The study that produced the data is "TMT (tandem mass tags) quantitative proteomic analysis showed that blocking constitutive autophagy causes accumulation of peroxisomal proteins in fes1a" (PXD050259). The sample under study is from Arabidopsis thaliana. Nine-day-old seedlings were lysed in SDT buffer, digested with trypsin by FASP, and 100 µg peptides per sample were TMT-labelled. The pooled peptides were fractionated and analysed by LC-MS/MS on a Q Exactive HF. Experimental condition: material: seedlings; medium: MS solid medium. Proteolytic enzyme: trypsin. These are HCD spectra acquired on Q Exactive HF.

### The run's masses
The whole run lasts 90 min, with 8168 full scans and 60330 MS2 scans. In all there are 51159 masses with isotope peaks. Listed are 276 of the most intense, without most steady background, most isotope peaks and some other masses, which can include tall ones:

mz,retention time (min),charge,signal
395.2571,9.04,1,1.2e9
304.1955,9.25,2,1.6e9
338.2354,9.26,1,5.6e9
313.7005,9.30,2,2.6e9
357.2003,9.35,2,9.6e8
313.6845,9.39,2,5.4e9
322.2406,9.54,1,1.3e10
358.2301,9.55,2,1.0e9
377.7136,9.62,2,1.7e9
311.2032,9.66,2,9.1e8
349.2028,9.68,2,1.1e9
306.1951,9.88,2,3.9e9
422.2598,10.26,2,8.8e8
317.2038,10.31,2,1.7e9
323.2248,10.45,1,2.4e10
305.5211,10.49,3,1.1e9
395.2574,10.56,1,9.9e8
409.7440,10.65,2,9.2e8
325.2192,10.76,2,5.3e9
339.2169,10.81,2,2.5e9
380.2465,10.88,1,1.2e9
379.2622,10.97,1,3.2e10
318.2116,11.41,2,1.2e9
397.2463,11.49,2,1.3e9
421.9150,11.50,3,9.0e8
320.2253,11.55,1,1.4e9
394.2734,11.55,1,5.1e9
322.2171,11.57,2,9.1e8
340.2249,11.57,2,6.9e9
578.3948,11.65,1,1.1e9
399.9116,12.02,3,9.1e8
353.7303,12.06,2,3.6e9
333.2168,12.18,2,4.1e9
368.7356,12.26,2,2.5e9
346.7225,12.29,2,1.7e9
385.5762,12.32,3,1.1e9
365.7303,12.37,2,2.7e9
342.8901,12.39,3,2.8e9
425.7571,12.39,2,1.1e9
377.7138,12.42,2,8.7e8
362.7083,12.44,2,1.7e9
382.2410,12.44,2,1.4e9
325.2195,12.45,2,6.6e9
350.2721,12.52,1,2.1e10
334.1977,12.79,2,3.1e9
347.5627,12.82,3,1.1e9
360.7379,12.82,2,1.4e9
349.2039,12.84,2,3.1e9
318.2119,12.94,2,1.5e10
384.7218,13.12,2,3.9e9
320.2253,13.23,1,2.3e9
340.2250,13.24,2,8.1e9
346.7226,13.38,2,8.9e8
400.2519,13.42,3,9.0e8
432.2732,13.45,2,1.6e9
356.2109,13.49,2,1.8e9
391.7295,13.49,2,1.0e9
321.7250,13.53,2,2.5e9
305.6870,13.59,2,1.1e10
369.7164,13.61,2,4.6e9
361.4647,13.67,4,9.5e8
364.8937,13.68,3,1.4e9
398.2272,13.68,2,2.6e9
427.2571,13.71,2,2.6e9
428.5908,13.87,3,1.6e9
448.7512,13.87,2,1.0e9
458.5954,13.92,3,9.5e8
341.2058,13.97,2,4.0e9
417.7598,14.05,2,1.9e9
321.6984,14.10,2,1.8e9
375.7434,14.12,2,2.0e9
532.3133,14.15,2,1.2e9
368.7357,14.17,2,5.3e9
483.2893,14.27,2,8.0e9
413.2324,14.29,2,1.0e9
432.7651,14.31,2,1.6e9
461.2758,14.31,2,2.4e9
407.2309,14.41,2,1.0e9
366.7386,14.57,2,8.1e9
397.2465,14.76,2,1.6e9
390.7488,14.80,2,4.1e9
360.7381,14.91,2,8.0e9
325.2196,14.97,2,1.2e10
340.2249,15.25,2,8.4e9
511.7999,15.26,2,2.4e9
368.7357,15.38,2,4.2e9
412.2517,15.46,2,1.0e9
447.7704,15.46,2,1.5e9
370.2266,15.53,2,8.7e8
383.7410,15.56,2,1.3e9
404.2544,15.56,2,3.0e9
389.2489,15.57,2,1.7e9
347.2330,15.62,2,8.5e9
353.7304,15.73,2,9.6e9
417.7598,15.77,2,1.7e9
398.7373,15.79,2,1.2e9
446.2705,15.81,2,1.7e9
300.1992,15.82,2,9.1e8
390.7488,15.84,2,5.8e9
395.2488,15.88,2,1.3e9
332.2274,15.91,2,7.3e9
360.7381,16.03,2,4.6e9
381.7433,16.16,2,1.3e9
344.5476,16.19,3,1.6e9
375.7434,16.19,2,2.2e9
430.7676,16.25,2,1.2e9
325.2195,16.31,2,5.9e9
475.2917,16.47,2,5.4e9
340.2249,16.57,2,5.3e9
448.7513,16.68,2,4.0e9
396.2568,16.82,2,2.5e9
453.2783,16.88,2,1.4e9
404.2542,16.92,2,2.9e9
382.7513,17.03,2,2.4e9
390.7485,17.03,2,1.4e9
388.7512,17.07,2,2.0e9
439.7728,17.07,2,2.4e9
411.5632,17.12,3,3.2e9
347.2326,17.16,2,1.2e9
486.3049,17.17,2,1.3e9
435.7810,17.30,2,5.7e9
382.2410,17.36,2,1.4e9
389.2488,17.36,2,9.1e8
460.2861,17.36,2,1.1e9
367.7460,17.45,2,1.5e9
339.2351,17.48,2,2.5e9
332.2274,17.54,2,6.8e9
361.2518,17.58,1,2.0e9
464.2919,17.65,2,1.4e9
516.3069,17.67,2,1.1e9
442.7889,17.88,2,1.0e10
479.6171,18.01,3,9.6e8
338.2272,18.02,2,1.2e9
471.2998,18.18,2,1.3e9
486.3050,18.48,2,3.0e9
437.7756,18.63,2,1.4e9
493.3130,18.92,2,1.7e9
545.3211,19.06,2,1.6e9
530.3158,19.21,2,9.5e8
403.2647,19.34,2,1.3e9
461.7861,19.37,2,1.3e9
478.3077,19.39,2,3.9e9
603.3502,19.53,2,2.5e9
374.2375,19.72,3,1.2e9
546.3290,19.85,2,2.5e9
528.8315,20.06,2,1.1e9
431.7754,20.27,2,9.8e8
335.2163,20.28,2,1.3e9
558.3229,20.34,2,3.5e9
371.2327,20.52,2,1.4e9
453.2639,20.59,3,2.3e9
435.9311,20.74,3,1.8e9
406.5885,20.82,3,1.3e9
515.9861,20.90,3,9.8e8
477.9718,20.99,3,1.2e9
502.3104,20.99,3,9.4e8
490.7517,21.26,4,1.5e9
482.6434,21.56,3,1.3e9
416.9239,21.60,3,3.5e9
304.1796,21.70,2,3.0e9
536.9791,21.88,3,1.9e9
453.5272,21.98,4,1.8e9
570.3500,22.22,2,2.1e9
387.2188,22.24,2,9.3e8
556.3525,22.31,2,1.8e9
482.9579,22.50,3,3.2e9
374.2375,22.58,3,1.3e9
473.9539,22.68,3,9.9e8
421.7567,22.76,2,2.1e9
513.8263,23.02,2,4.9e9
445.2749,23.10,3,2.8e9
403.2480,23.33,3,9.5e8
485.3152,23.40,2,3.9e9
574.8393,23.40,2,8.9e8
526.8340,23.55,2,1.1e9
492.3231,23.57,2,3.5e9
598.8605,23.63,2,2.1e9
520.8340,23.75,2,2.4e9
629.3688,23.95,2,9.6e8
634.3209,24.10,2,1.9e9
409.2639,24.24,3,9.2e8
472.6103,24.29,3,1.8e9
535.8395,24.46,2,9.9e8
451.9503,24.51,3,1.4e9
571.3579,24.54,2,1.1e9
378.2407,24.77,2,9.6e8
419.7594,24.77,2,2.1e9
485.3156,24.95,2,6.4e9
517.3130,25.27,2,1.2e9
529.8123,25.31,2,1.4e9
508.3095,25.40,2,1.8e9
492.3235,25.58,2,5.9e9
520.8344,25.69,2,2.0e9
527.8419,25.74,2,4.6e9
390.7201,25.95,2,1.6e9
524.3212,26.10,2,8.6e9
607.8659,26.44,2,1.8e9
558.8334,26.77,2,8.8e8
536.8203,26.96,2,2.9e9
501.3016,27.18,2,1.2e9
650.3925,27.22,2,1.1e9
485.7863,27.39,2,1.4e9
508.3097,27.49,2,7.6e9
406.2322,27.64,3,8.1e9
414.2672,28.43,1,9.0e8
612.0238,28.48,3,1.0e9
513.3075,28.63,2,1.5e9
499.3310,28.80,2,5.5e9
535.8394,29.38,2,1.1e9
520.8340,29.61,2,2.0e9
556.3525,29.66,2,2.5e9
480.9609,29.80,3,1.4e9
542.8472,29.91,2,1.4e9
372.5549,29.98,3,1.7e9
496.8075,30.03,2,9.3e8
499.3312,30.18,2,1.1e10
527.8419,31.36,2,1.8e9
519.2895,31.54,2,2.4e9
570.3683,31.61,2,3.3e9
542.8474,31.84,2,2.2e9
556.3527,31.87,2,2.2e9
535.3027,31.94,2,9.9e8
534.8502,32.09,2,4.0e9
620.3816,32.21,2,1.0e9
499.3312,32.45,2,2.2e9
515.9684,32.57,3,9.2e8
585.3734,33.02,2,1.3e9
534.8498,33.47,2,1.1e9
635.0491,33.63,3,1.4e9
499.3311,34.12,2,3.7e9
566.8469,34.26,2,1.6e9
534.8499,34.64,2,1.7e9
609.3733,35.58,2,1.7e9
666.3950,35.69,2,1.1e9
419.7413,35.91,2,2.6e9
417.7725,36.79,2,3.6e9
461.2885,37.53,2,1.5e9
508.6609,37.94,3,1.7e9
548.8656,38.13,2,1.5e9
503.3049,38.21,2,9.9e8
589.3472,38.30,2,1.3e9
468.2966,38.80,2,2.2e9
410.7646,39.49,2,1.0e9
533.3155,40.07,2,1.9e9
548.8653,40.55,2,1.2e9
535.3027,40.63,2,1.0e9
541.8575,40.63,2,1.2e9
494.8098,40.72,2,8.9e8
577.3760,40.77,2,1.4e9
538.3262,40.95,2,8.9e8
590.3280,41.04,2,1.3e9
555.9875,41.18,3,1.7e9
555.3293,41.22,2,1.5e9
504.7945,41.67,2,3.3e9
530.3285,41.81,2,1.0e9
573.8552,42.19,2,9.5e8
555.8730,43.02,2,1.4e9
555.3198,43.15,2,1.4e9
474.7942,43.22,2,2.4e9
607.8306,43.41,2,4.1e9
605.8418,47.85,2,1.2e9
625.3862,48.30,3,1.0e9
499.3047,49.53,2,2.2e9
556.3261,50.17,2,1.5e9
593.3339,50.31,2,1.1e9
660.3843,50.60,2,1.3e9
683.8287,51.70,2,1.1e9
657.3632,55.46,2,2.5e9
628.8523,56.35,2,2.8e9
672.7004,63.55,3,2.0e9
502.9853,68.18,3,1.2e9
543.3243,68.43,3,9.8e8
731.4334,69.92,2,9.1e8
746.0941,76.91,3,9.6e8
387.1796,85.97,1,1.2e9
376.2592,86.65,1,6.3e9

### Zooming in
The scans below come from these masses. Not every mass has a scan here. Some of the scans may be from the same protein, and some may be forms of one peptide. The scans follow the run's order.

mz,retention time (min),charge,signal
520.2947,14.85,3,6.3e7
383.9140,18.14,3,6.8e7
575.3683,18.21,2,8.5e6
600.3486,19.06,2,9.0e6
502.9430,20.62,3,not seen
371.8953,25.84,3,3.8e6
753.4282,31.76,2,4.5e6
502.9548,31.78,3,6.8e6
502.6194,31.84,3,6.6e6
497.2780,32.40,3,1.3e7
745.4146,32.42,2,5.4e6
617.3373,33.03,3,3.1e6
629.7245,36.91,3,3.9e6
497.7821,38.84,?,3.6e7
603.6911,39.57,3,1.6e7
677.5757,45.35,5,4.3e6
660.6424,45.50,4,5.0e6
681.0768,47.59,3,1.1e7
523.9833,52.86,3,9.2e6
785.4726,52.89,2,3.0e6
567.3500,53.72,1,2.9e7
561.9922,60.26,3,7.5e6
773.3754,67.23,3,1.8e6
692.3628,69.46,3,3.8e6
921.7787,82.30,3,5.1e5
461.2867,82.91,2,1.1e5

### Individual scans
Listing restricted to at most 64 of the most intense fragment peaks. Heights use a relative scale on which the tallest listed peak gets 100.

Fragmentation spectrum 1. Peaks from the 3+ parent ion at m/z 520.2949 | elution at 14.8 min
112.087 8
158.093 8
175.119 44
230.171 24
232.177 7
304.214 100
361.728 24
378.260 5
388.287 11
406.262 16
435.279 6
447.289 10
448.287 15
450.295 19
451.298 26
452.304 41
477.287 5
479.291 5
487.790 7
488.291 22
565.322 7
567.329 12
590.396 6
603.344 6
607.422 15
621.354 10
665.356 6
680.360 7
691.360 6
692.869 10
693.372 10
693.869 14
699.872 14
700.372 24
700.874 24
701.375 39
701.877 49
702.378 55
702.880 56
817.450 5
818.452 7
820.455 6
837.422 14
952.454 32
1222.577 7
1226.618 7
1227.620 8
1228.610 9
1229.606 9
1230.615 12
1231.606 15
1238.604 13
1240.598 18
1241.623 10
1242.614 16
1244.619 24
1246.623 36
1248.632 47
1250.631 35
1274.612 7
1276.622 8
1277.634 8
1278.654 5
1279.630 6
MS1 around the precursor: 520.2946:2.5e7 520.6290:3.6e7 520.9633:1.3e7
Shortlist:
1) (+304.21)-TNTTDDK(+304.21)R [secure]
From: Nascent polypeptide-associated complex subunit beta (AT9943_LOCUS1548, A0A7G2DUG9)
Matched peaks: [(304.214, "y2^2"), (175.119, "y1"), (952.454, "b6"), (361.728, "y3^2"), (406.262, "b1"), (607.422, "y2"), (837.422, "b5"), (621.354, "b3"), (112.087, "Imm-R-17"), (158.093, "y1-17"), (820.455, "y4-17"), (590.396, "y2-17"), (603.344, "b3-18")]

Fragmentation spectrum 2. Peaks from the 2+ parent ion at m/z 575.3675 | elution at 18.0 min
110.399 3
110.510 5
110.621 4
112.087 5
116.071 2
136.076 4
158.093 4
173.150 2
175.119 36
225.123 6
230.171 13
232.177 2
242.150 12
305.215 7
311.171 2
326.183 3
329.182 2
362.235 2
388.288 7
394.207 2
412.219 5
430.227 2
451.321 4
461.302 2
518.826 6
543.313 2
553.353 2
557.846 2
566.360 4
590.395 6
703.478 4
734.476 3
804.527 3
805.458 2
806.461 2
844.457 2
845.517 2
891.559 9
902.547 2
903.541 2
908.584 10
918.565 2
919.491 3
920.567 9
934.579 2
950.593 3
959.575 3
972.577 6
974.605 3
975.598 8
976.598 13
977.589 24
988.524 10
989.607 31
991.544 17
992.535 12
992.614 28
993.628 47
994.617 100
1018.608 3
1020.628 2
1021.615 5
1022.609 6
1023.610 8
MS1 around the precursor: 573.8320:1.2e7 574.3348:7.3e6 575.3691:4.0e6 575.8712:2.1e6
Shortlist:
1) LQSTLK(+304.21)R [secure]
From: Nascent polypeptide-associated complex subunit beta (AT9943_LOCUS1548, A0A7G2DUG9) (or a close relative)
Matched peaks: [(175.119, "y1"), (242.150, "b2"), (908.584, "y5"), (891.559, "y5-17"), (305.215, "tag ion"), (518.826, "y6^2"), (225.123, "b2-17"), (590.395, "y2-17"), (412.219, "b4-18"), (112.087, "Imm-R-17"), (158.093, "y1-17"), (703.478, "y3-17"), (566.360, "precursor-18^2"), (804.527, "y4-17"), (734.476, "int(STLK(+304.21))"), (329.182, "b3"), (543.313, "b5"), (311.171, "b3-18"), (430.227, "b4")]

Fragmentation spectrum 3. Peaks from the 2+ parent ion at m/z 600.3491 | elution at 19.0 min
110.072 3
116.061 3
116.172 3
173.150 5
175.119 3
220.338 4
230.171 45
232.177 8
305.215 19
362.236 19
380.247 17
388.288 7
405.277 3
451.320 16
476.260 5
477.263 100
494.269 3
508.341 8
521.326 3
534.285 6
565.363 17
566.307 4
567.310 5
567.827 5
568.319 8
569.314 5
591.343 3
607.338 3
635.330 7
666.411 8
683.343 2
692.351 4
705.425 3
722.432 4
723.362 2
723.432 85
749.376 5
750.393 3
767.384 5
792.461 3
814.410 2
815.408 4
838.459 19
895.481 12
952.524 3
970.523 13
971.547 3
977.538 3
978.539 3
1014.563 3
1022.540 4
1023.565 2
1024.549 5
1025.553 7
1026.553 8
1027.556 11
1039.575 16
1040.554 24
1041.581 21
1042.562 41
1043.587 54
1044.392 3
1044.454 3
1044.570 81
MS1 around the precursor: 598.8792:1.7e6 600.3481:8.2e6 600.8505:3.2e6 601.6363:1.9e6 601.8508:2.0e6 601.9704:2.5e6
Shortlist:
1) (+304.21)-GDTGGGK(+304.21) [outside chance]
Matched peaks: [(477.263, "b2"), (723.432, "y5"), (305.215, "tag ion"), (362.236, "b1"), (838.459, "y6"), (565.363, "y3"), (451.320, "y1"), (508.341, "y2"), (635.330, "b4"), (749.376, "b6"), (692.351, "b5"), (607.338, "a4"), (591.343, "precursor-18^2"), (705.425, "y5-18")]

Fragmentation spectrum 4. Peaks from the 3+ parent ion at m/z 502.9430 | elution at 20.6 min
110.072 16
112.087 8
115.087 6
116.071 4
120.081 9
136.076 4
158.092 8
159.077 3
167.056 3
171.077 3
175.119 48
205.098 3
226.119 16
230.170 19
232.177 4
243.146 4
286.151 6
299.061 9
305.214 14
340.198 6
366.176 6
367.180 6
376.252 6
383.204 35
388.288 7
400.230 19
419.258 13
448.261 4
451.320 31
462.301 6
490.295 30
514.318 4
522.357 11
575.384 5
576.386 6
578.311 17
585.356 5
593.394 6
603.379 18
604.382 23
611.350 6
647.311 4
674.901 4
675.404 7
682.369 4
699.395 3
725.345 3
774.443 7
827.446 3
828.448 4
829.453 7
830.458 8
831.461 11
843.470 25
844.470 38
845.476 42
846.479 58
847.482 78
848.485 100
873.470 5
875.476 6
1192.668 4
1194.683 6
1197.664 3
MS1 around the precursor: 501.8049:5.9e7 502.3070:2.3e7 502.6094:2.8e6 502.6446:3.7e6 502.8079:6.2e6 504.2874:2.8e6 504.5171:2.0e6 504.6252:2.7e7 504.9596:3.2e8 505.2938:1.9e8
Shortlist:
1) (+304.21)-ASDM(+15.99)TSAAK(+304.21) picked at isotope +1 [favoured]
From: Late embryogenesis abundant protein (LEA) family protein (At3g17520, F4J573), if the peptide is right
Matched peaks: [(451.320, "y1"), (578.311, "b3"), (305.214, "tag ion"), (522.357, "y2"), (376.252, "b1"), (593.394, "y3"), (576.386, "y3-18 iso1"), (575.384, "y3-18"), (725.345, "b4")]

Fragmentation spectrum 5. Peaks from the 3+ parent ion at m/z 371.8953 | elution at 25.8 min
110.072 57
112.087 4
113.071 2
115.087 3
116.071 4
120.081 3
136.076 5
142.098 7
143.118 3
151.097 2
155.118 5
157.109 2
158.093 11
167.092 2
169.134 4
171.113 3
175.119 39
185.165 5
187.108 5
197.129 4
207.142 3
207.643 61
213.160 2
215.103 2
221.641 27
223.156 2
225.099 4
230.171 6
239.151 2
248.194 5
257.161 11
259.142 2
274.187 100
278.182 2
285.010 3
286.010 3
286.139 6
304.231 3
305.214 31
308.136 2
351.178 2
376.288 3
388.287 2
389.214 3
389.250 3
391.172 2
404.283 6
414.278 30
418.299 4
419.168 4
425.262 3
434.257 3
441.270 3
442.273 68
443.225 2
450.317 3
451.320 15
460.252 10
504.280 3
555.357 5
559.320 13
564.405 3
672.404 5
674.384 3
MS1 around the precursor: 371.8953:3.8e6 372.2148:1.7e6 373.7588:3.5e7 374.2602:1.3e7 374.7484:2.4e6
Shortlist:
1) (+304.21)-HLVADVR [probable]
From: tRNA wybutosine-synthesizing protein 2/3/4 (At4g04670, Q8W4K1)
Matched peaks: [(274.187, "y2"), (442.273, "b1"), (110.072, "Imm-H"), (175.119, "y1"), (305.214, "tag ion"), (414.278, "a1"), (221.641, "b1^2"), (559.320, "y5"), (158.093, "y1-17"), (257.161, "y2-17"), (460.252, "y4"), (286.139, "int(VAD)"), (672.404, "y6"), (185.165, "int(LV-28)"), (555.357, "b2"), (187.108, "int(DV-28)"), (112.087, "Imm-R-17"), (143.118, "int(VA-28)"), (389.214, "y3"), (171.113, "int(VA)"), (278.182, "b2^2"), (213.160, "int(LV)"), (215.103, "int(DV)"), (443.225, "y4-17"), (157.109, "y1-18")]

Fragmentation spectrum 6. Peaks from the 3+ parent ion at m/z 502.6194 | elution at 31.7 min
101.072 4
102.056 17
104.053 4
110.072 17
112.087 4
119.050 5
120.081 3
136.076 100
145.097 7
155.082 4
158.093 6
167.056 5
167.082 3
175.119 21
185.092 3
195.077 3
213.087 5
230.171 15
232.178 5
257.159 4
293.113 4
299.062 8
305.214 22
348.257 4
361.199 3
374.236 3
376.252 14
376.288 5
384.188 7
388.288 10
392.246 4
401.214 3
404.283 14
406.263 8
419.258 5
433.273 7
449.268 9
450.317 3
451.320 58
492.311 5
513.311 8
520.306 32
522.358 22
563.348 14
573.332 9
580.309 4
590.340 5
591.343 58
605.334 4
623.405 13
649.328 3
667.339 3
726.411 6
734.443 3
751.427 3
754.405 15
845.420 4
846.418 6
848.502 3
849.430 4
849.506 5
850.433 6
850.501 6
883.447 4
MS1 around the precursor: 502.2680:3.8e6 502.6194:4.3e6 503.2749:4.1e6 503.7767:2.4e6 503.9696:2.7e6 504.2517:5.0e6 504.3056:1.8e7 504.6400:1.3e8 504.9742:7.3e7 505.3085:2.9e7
Shortlist:
1) (+304.21)-AGSAYETAK(+304.21) [secure]
From: Late embryogenesis abundant protein (LEA) family protein (At3g17520, F4J573)
Matched peaks: [(136.076, "Imm-Y"), (451.320, "y1"), (591.343, "b4"), (520.306, "b3"), (522.358, "y2"), (305.214, "tag ion"), (102.056, "Imm-E"), (754.405, "b5"), (563.348, "a4"), (376.252, "b1"), (623.405, "y3"), (573.332, "b4-18"), (433.273, "b2"), (726.411, "a5"), (492.311, "a3"), (348.257, "a1"), (883.447, "b6"), (293.113, "int(YE)"), (734.443, "y4-18")]

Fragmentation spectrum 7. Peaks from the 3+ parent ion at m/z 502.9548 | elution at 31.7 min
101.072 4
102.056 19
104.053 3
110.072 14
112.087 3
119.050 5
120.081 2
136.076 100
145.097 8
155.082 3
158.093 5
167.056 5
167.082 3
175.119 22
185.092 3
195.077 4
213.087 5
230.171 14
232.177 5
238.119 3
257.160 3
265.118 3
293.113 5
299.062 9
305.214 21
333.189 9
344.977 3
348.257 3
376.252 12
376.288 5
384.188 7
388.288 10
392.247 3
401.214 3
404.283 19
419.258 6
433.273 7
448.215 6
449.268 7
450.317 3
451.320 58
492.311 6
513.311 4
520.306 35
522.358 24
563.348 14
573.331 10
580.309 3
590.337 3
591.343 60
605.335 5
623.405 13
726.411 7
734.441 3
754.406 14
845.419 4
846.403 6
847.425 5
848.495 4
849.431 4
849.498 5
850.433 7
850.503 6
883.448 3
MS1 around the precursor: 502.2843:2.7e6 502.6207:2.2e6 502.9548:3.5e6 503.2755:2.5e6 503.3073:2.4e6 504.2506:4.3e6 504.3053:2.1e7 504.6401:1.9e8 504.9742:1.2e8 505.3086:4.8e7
Shortlist:
1) (+304.21)-AGSAYETAK(+304.21) picked at isotope +1 [secure]
From: Late embryogenesis abundant protein (LEA) family protein (At3g17520, F4J573)
Matched peaks: [(136.076, "Imm-Y"), (591.343, "b4"), (451.320, "y1"), (520.306, "b3"), (522.358, "y2"), (305.214, "tag ion"), (102.056, "Imm-E"), (563.348, "a4"), (754.406, "b5"), (623.405, "y3"), (376.252, "b1"), (573.331, "b4-18"), (726.411, "a5"), (433.273, "b2"), (492.311, "a3"), (293.113, "int(YE)"), (734.441, "y4-18"), (883.448, "b6"), (265.118, "int(YE-28)"), (348.257, "a1")]

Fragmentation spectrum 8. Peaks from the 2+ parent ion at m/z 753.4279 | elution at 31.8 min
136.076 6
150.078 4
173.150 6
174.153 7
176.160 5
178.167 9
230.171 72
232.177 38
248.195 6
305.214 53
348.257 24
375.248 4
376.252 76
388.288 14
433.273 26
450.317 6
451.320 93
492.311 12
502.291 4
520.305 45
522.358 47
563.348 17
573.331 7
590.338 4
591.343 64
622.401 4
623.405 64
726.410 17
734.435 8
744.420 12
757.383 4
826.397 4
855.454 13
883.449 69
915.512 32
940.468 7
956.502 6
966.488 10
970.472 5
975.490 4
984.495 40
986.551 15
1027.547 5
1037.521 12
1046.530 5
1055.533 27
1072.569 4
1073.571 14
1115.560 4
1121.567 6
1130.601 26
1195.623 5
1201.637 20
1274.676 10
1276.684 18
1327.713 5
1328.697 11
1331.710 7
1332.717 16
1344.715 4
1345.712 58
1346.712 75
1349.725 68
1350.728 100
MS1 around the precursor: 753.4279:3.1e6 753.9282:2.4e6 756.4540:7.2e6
The same neutral mass as scan 6, in a different charge state and at about the same time. The peaks in common include that scan's b1, b2, b3, b4, b6, y1, y2 and y3.
Shortlist:
1) (+304.21)-AGSAYETAK(+304.21) [secure]
From: Late embryogenesis abundant protein (LEA) family protein (At3g17520, F4J573)
Matched peaks: [(451.320, "y1"), (376.252, "b1"), (883.449, "b6"), (591.343, "b4"), (623.405, "y3"), (305.214, "tag ion"), (522.358, "y2"), (520.305, "b3"), (984.495, "b7"), (915.512, "y5"), (1055.533, "b8"), (1130.601, "y8"), (433.273, "b2"), (348.257, "a1"), (563.348, "a4"), (986.551, "y6"), (1073.571, "y7"), (855.454, "a6"), (492.311, "a3"), (1037.521, "b8-18"), (744.420, "precursor-18^2"), (966.488, "b7-18"), (734.435, "y4-18"), (573.331, "b4-18"), (956.502, "a7"), (136.076, "Imm-Y"), (502.291, "b3-18")]

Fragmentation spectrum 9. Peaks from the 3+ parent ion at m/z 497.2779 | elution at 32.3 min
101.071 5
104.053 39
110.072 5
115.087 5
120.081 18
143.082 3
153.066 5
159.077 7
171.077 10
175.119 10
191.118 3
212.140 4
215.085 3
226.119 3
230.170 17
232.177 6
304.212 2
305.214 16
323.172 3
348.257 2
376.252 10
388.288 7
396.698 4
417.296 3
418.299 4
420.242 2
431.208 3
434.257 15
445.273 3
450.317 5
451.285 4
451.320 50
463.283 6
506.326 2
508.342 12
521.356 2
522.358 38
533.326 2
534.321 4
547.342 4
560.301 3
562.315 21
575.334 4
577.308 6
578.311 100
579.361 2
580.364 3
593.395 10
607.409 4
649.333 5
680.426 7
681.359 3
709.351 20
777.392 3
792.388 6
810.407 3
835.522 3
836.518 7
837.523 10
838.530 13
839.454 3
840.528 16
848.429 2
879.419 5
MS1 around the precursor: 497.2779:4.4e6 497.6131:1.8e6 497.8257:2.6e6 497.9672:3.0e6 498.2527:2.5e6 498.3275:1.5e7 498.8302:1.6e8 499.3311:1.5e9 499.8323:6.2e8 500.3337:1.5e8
Shortlist:
1) (+304.21)-ASDMTSAAK(+304.21) [secure]
From: Late embryogenesis abundant protein (LEA) family protein (At3g17520, F4J573)
Matched peaks: [(578.311, "b3"), (451.320, "y1"), (104.053, "Imm-M"), (522.358, "y2"), (709.351, "b4"), (305.214, "tag ion"), (593.395, "y3"), (376.252, "b1"), (680.426, "y4"), (159.077, "int(SA)"), (792.388, "b5-18"), (463.283, "b2"), (115.087, "int(AA-28)"), (879.419, "b6-18"), (143.082, "int(AA)"), (445.273, "b2-18"), (681.359, "a4"), (560.301, "b3-18"), (348.257, "a1")]

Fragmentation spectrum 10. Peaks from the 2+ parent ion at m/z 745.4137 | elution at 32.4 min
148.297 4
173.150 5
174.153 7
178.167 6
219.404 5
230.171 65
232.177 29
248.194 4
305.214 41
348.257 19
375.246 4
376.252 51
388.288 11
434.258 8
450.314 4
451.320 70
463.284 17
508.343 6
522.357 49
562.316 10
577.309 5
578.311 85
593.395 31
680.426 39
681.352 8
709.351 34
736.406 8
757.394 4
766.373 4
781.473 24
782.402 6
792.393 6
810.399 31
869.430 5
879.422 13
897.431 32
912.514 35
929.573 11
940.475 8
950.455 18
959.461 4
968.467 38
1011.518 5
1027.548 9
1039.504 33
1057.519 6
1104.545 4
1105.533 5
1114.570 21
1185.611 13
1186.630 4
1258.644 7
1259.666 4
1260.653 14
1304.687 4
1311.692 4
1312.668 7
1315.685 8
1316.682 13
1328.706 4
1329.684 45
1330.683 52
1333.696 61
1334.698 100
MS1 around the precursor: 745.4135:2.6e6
Same neutral mass as scan 9, at another charge and at about the same time. Shared peaks include scan 9's b1, b2, b3, b4, y1, y2, y3 and y4.
Shortlist:
1) (+304.21)-ASDMTSAAK(+304.21) [secure]
From: Late embryogenesis abundant protein (LEA) family protein (At3g17520, F4J573)
Matched peaks: [(578.311, "b3"), (451.320, "y1"), (376.252, "b1"), (522.357, "y2"), (305.214, "tag ion"), (680.426, "y4"), (968.467, "b7"), (912.514, "y6"), (709.351, "b4"), (1039.504, "b8"), (897.431, "b6"), (593.395, "y3"), (810.399, "b5"), (781.473, "y5"), (1114.570, "y8"), (348.257, "a1"), (950.455, "b7-18"), (463.284, "b2"), (879.422, "b6-18"), (1027.548, "y7"), (736.406, "precursor-18^2"), (940.475, "a7"), (681.352, "a4"), (782.402, "a5"), (792.393, "b5-18"), (869.430, "a6")]

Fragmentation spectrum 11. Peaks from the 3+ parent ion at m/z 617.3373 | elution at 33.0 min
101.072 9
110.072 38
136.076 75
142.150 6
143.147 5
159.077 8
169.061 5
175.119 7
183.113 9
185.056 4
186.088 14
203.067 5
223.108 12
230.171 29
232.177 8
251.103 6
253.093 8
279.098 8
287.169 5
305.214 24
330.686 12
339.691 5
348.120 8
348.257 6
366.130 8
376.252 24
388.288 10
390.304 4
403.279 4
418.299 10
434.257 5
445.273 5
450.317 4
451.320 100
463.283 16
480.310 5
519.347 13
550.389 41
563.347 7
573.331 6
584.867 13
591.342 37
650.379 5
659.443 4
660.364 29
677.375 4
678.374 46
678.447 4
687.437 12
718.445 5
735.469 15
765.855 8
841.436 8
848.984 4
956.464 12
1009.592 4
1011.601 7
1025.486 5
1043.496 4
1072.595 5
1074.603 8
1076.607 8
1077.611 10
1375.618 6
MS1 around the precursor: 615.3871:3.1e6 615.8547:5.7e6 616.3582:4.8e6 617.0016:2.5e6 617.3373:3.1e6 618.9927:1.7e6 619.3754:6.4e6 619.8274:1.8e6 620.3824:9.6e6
Shortlist:
1) (+304.21)-ASQSYDSAGQVK(+304.21) picked at isotope +1 [secure]
From: Late embryogenesis abundant protein (LEA) family protein (At3g17520, F4J573)
Matched peaks: [(451.320, "y1"), (136.076, "Imm-Y"), (678.374, "b4"), (550.389, "y2"), (591.342, "b3"), (660.364, "b4-18"), (376.252, "b1"), (305.214, "tag ion"), (463.283, "b2"), (735.469, "y4"), (186.088, "int(GQ)"), (956.464, "b6"), (223.108, "int(SY-28)"), (101.072, "Imm-Q"), (279.098, "int(YD)"), (366.130, "int(SYD)"), (348.120, "int(SYD-18)"), (841.436, "b5"), (159.077, "int(SA)"), (563.347, "a3"), (573.331, "b3-18"), (251.103, "int(SY)"), (348.257, "a1"), (203.067, "int(DS)"), (1025.486, "b7-18"), (445.273, "b2-18"), (650.379, "a4"), (718.445, "y4-17"), (185.056, "int(DS-18)"), (1043.496, "b7"), (678.447, "y3")]

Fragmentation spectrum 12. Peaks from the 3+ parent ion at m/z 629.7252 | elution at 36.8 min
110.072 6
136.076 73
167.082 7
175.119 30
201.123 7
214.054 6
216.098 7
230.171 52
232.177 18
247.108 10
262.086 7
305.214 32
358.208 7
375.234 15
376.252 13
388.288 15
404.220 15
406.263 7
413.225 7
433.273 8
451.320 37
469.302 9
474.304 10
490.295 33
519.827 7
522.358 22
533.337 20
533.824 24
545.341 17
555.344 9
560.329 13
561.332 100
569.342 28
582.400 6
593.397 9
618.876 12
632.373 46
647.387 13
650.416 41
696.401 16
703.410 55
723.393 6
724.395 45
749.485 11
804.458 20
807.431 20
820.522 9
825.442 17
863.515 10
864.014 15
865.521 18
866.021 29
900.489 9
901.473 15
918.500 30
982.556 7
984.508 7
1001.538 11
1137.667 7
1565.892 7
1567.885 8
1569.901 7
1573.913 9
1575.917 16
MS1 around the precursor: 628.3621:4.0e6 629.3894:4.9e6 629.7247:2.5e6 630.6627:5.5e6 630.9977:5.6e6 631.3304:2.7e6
Shortlist:
1) (+304.21)-K(+304.21)AEEAVGAAK(+304.21) picked at isotope +1 [secure]
From: Late embryogenesis abundant protein (LEA) family protein (At3g17520, F4J573)
Matched peaks: [(650.416, "y4"), (451.320, "y1"), (305.214, "tag ion"), (569.342, "b5^2"), (533.824, "b4^2"), (522.358, "y2"), (647.387, "b7^2"), (618.876, "b6^2"), (749.485, "y5"), (469.302, "b3^2"), (820.522, "y6"), (593.397, "y3"), (1137.667, "b5")]

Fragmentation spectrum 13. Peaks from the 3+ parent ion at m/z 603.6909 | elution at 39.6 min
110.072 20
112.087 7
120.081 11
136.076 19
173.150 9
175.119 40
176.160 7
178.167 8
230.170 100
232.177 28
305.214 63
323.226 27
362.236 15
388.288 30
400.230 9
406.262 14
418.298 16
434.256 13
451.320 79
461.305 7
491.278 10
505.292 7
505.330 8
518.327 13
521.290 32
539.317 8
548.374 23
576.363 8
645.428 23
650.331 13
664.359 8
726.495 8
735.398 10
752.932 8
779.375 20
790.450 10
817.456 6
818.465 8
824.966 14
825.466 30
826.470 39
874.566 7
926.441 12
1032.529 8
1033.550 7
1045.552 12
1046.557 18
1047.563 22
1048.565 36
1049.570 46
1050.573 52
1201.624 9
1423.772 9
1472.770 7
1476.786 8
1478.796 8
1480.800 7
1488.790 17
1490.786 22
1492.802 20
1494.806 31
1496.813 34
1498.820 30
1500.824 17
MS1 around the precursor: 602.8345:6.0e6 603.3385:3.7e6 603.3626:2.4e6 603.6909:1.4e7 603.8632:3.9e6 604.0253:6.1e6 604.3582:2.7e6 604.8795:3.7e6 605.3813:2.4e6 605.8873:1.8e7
Shortlist:
1) (+304.21)-TDEEFK(+304.21)K(+304.21) [probable]
From: Nascent polypeptide-associated complex subunit beta (AT9943_LOCUS1548, A0A7G2DUG9)
Matched peaks: [(451.320, "y1"), (305.214, "tag ion"), (521.290, "b2"), (779.375, "b4"), (406.262, "b1"), (650.331, "b3"), (926.441, "b5"), (120.081, "Imm-F")]

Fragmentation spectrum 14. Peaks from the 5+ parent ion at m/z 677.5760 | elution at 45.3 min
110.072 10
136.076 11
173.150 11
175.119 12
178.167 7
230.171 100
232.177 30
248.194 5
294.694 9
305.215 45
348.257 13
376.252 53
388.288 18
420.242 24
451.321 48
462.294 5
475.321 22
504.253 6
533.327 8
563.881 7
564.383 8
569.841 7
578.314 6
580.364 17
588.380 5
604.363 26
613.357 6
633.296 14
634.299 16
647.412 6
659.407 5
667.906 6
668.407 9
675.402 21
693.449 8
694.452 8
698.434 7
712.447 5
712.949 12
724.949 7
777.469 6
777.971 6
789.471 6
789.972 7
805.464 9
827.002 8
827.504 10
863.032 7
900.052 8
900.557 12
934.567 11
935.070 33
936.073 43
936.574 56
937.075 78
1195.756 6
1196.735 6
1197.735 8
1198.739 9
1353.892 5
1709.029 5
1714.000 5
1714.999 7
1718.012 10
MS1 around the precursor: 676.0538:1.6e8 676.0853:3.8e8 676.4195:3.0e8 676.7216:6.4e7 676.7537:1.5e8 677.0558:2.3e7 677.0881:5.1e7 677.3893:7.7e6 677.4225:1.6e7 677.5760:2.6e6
Shortlist:
1) (+304.21)-DK(+304.21)ASQSYDSAGQVK(+304.21)DDVSHK(+304.21) picked at isotope +2 [probable]
From: Late embryogenesis abundant protein (LEA) family protein (At3g17520, F4J573)
Matched peaks: [(451.321, "y1"), (305.215, "tag ion"), (420.242, "b1"), (136.076, "Imm-Y"), (110.072, "Imm-H"), (294.694, "y2^2"), (569.841, "b5^2"), (613.357, "b6^2"), (462.294, "b3^2"), (588.380, "y2")]

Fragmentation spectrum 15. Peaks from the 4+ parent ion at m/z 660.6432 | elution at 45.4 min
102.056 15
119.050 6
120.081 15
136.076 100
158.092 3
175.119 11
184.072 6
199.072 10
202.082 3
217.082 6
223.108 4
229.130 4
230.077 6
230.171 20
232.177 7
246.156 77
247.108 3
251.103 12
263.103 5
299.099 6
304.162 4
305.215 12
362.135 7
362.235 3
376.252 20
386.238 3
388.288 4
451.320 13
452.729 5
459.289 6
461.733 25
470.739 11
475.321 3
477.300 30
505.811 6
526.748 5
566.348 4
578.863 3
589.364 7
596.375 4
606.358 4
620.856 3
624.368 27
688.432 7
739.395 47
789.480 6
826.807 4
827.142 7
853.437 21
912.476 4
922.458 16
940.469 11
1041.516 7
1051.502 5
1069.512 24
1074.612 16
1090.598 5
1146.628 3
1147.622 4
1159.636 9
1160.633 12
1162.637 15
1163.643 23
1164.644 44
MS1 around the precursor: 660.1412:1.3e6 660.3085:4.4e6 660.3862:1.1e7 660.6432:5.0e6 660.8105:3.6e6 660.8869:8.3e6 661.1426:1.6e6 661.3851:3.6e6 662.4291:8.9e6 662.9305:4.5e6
Shortlist:
1) (+304.21)-SK(+304.21)ADETLESAK(+304.21)DK(+304.21) picked at isotope +1 [favoured]
From: Late embryogenesis abundant protein (LEA) family protein (At3g17520, F4J573), if the peptide is right
Matched peaks: [(102.056, "Imm-E"), (451.320, "y1"), (305.215, "tag ion"), (505.811, "b4^2"), (566.348, "y2"), (578.863, "y5^2"), (620.856, "b6^2")]

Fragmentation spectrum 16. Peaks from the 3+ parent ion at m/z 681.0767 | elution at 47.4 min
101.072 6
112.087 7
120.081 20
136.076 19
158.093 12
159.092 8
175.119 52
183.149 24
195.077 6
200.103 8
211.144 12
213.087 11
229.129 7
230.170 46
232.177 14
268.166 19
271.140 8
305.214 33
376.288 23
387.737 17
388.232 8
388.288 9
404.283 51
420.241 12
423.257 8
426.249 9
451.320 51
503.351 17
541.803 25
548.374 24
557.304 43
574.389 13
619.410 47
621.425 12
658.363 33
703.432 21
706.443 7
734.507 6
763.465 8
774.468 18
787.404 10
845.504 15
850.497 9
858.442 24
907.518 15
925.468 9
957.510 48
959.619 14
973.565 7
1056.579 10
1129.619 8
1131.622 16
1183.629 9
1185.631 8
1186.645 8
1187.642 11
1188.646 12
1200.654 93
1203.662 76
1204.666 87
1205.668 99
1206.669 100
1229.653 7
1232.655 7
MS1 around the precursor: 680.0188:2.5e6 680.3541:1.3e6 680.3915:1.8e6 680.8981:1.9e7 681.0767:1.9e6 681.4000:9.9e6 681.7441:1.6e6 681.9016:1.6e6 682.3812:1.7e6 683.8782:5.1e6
Shortlist:
1) (+304.21)-DK(+304.21)DDPQLGIK(+304.21) [probable]
From: Non-specific lipid transfer protein GPI-anchored 6 (LTPG6, F4I082)
Matched peaks: [(451.320, "y1"), (305.214, "tag ion"), (541.803, "b4^2"), (959.619, "y6"), (420.241, "b1"), (621.425, "y3"), (101.072, "Imm-Q"), (734.507, "y4")]
Probably co-isolated: (+304.21)-VVAEAAQAAAR (2+, m/z 680.90): y1 175.119, y4 388.232, b2 503.351, b3 574.389, y7 658.363, b4 703.432, b5 774.468, y8 787.404, b6 845.504, y9 858.442, y10 957.510, b7 973.565

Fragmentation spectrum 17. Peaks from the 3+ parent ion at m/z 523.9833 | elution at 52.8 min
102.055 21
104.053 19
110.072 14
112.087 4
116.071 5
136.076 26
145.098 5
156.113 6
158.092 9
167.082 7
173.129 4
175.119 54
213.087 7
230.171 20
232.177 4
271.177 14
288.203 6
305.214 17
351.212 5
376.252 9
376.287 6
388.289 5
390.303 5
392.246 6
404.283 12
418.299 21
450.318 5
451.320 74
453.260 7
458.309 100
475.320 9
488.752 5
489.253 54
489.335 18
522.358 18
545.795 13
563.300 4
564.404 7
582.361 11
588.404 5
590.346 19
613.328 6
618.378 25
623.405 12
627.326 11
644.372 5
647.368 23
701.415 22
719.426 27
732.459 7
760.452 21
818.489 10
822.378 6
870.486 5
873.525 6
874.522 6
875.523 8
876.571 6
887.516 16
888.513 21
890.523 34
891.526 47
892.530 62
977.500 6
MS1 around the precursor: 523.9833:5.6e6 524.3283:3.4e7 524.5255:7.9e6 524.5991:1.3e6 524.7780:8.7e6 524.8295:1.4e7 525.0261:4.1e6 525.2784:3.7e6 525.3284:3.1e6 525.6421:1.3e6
Shortlist:
1) (+304.21)-LAETVETAK(+304.21) [secure]
From: Late embryogenesis abundant protein (LEA) family protein (At3g17520, F4J573)
Matched peaks: [(451.320, "y1"), (719.426, "b4"), (618.378, "b3"), (701.415, "b4-18"), (418.299, "b1"), (102.055, "Imm-E"), (489.335, "b2"), (522.358, "y2"), (305.214, "tag ion"), (623.405, "y3"), (818.489, "b5"), (390.303, "a1")]
Probably co-isolated: (+304.21)-VADGLLR (2+, m/z 524.33): y1 175.119, y2 288.203, y4 458.309, b2 475.320, b3 590.346, y6 644.372, b4 647.368, b5 760.452

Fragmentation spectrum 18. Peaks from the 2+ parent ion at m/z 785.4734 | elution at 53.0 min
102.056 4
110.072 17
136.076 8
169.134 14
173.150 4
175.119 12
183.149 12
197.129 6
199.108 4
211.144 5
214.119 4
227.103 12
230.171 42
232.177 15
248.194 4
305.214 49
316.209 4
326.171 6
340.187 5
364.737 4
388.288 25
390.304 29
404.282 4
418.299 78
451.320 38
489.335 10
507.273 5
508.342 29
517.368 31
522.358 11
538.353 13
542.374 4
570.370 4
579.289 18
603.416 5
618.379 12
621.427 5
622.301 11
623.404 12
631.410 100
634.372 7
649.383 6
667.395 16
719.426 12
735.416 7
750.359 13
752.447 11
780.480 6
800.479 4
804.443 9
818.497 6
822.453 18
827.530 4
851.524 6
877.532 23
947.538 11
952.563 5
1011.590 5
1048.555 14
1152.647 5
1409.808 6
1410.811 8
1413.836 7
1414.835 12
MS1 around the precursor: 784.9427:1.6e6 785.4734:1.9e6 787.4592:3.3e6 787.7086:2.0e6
Same neutral mass as scan 17, in a different charge state and at about the same time. The peaks in common include that scan's b1, b2, b3, b4, b5, y1, y2 and y3.
Shortlist:
1) (+304.21)-LAETVETAK(+304.21) [secure]
From: Late embryogenesis abundant protein (LEA) family protein (At3g17520, F4J573)
Matched peaks: [(418.299, "b1"), (305.214, "tag ion"), (451.320, "y1"), (390.304, "a1"), (719.426, "b4"), (618.379, "b3"), (623.404, "y3"), (522.358, "y2"), (947.538, "b6"), (752.447, "y4"), (489.335, "b2"), (735.416, "y4-17"), (851.524, "y5"), (818.497, "b5"), (952.563, "y6"), (1152.647, "y8"), (102.056, "Imm-E"), (800.479, "b5-18")]

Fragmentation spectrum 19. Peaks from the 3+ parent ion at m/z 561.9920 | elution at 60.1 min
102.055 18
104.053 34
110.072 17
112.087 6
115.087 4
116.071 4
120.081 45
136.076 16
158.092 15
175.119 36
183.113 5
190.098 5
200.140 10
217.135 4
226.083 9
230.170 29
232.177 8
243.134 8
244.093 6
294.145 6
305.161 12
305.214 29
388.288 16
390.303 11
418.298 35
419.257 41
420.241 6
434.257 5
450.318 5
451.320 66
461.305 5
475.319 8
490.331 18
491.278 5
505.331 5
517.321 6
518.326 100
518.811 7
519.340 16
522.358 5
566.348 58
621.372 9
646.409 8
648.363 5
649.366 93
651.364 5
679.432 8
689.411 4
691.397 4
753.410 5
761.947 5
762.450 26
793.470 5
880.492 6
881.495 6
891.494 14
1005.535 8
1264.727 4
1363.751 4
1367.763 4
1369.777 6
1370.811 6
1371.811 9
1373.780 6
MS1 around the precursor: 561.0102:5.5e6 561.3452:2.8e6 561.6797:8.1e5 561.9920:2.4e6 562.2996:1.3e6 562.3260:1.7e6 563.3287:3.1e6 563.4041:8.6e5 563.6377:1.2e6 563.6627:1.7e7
Shortlist:
1) (+304.21)-NVMIENIDK(+304.21) [secure]
From: Vesicle-associated membrane protein 713 (VAMP713, Q9LFP1)
Matched peaks: [(518.326, "b2"), (649.366, "b3"), (451.320, "y1"), (566.348, "y2"), (419.257, "b1"), (104.053, "Imm-M"), (305.214, "tag ion"), (762.450, "b4"), (102.055, "Imm-E"), (490.331, "a2"), (891.494, "b5"), (621.372, "a3"), (226.083, "int(EN-18)"), (679.432, "y3"), (1005.535, "b6"), (243.134, "int(IE)"), (244.093, "int(EN)"), (793.470, "y4")]

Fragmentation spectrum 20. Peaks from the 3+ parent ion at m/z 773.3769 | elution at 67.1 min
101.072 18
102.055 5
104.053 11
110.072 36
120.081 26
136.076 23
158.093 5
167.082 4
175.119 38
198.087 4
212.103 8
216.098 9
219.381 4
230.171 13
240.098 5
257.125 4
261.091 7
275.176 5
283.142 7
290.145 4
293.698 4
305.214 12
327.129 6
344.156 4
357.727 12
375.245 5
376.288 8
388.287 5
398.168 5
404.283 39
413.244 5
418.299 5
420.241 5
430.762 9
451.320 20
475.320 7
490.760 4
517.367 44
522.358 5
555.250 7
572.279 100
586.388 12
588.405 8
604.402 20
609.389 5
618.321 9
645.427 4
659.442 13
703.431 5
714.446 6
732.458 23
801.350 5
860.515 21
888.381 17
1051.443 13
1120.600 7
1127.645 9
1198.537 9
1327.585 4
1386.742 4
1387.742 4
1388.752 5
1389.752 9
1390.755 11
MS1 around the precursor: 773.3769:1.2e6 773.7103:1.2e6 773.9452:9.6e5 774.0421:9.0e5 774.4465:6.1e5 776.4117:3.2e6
Shortlist:
1) (+304.21)-VLSQQMEFYSNDPNADR [secure]
From: Vesicle-associated membrane protein 713 (VAMP713, Q9LFP1)
Matched peaks: [(572.279, "y5"), (517.367, "b2"), (404.283, "b1"), (175.119, "y1"), (120.081, "Imm-F"), (136.076, "Imm-Y"), (732.458, "b4"), (860.515, "b5"), (604.402, "b3"), (101.072, "Imm-Q"), (888.381, "y8"), (1051.443, "y9"), (305.214, "tag ion"), (586.388, "b3-18"), (104.053, "Imm-M"), (216.098, "int(SQ)"), (212.103, "int(PN)"), (376.288, "a1"), (555.250, "y5-17"), (283.142, "int(PNA)"), (261.091, "int(ME)"), (1120.600, "b7"), (714.446, "b4-18"), (327.129, "int(NDP)"), (102.055, "Imm-E"), (801.350, "y7"), (158.093, "y1-17"), (398.168, "int(FYS)"), (198.087, "int(SQ-18)"), (257.125, "int(QQ)"), (290.145, "y2"), (344.156, "y6^2")]

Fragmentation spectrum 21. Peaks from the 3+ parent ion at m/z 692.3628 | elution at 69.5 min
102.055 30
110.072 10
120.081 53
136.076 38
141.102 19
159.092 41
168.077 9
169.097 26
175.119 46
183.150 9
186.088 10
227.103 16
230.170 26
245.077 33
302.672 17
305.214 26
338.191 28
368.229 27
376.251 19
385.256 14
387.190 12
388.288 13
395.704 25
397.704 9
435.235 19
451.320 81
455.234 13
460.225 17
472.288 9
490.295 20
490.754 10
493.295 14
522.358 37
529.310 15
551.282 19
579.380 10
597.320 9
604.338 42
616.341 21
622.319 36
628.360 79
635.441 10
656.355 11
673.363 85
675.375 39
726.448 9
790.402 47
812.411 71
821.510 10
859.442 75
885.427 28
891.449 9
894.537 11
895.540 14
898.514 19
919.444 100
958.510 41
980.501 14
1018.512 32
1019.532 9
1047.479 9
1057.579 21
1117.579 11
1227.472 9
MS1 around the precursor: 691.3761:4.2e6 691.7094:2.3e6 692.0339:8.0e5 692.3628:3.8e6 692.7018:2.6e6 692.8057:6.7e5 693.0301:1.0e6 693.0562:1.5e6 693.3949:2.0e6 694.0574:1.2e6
Shortlist:
1) (+304.21)-ANNADEVVVWGSGSPLR [probable]
From: Nascent polypeptide-associated complex subunit beta (AT9943_LOCUS1548, A0A7G2DUG9)
Matched peaks: [(919.444, "b6"), (673.363, "y7"), (859.442, "y8"), (790.402, "b5"), (175.119, "y1"), (604.338, "b3"), (159.092, "Imm-W"), (958.510, "y9"), (675.375, "b4"), (245.077, "int(DE)"), (1018.512, "b7"), (102.055, "Imm-E"), (368.229, "y3-17"), (305.214, "tag ion"), (1057.579, "y10"), (616.341, "y6"), (490.295, "b2"), (376.251, "b1"), (529.310, "y5"), (385.256, "y3"), (1117.579, "b8"), (186.088, "int(NA)"), (472.288, "y4"), (891.449, "a6")]
Probably co-isolated: (+304.21)-YETNPALYGELAK(+304.21) (3+, m/z 693.06): y1 451.320, y2 522.358, b2 597.320, y3 635.441, b4 812.411, y5 821.510, b6 980.501

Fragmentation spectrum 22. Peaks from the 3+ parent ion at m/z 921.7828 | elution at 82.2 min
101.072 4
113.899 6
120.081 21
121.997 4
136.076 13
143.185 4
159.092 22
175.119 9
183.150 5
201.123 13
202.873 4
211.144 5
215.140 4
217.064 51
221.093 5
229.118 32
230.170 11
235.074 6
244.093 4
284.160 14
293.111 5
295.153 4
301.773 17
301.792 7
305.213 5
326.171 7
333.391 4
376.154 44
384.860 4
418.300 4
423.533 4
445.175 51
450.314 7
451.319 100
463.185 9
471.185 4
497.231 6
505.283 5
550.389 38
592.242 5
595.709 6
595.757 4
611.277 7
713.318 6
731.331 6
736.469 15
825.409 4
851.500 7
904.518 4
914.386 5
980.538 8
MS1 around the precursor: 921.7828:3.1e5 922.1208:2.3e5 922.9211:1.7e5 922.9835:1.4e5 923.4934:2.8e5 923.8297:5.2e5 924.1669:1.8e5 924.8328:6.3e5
Shortlist: unknown

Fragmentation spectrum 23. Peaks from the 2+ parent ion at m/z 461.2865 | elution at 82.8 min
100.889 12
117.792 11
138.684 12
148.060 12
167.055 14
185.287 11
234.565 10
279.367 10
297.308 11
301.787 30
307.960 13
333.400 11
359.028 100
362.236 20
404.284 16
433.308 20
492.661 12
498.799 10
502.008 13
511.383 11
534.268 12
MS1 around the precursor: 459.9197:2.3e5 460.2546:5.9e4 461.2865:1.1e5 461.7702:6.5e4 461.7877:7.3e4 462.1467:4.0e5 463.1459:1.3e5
Shortlist: no reliable match

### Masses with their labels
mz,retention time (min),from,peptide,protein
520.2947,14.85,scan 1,(+304.21)-TNTTDDK(+304.21)R,Nascent polypeptide-associated complex subunit beta (A0A7G2DUG9)
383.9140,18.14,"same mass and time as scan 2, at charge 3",LQSTLK(+304.21)R,Nascent polypeptide-associated complex subunit beta (A0A7G2DUG9) (or a close relative)
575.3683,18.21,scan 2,LQSTLK(+304.21)R,Nascent polypeptide-associated complex subunit beta (A0A7G2DUG9) (or a close relative)
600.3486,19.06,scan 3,(+304.21)-GDTGGGK(+304.21) (only a guess),-
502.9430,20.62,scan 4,(+304.21)-ASDM(+15.99)TSAAK(+304.21) picked at isotope +1 (uncertain),"Late embryogenesis abundant protein (LEA) family protein (F4J573), if the peptide is right"
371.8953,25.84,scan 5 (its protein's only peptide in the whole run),(+304.21)-HLVADVR,At4g04670 (rests on one peptide)
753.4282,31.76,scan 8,(+304.21)-AGSAYETAK(+304.21),Late embryogenesis abundant protein (LEA) family protein (F4J573)
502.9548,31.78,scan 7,(+304.21)-AGSAYETAK(+304.21) picked at isotope +1,Late embryogenesis abundant protein (LEA) family protein (F4J573)
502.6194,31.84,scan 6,(+304.21)-AGSAYETAK(+304.21),Late embryogenesis abundant protein (LEA) family protein (F4J573)
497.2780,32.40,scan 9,(+304.21)-ASDMTSAAK(+304.21),Late embryogenesis abundant protein (LEA) family protein (F4J573)
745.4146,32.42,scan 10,(+304.21)-ASDMTSAAK(+304.21),Late embryogenesis abundant protein (LEA) family protein (F4J573)
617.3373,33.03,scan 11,(+304.21)-ASQSYDSAGQVK(+304.21) picked at isotope +1,Late embryogenesis abundant protein (LEA) family protein (F4J573)
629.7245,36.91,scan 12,(+304.21)-K(+304.21)AEEAVGAAK(+304.21) picked at isotope +1,Late embryogenesis abundant protein (LEA) family protein (F4J573)
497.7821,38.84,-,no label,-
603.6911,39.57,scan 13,(+304.21)-TDEEFK(+304.21)K(+304.21),Nascent polypeptide-associated complex subunit beta (A0A7G2DUG9)
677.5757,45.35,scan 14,(+304.21)-DK(+304.21)ASQSYDSAGQVK(+304.21)DDVSHK(+304.21) picked at isotope +2,Late embryogenesis abundant protein (LEA) family protein (F4J573)
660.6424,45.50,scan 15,(+304.21)-SK(+304.21)ADETLESAK(+304.21)DK(+304.21) picked at isotope +1 (uncertain),"Late embryogenesis abundant protein (LEA) family protein (F4J573), if the peptide is right"
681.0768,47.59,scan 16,(+304.21)-DK(+304.21)DDPQLGIK(+304.21),LTPG6
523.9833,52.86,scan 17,(+304.21)-LAETVETAK(+304.21),Late embryogenesis abundant protein (LEA) family protein (F4J573)
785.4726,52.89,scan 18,(+304.21)-LAETVETAK(+304.21),Late embryogenesis abundant protein (LEA) family protein (F4J573)
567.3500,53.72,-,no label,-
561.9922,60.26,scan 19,(+304.21)-NVMIENIDK(+304.21),VAMP713
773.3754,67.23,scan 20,(+304.21)-VLSQQMEFYSNDPNADR,VAMP713
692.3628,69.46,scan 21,(+304.21)-ANNADEVVVWGSGSPLR,Nascent polypeptide-associated complex subunit beta (A0A7G2DUG9)
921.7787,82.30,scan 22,no label,-
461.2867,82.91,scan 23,no label,-

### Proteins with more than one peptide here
- Scans 1, 2, 13 and 21: 4 peptides of Nascent polypeptide-associated complex subunit beta (AT9943_LOCUS1548, A0A7G2DUG9). These scans cover residues 201-217, 347-361 and 498-504 of its 963 residues. 1 of the peptides could also come from a close relative.
- Scans 6, 7, 8, 9, 10, 11, 12, 14, 17 and 18: 6 peptides of Late embryogenesis abundant protein (LEA) family protein (At3g17520, F4J573). These scans cover residues 86-95, 98-106, 118-137, 200-208 and 211-219 of its 298 residues. Scans 4 and 15 may belong here too.
- Scans 19 and 20: 2 peptides of Vesicle-associated membrane protein 713 (VAMP713, Q9LFP1). These scans cover residues 111-127 and 140-148 of its 221 residues.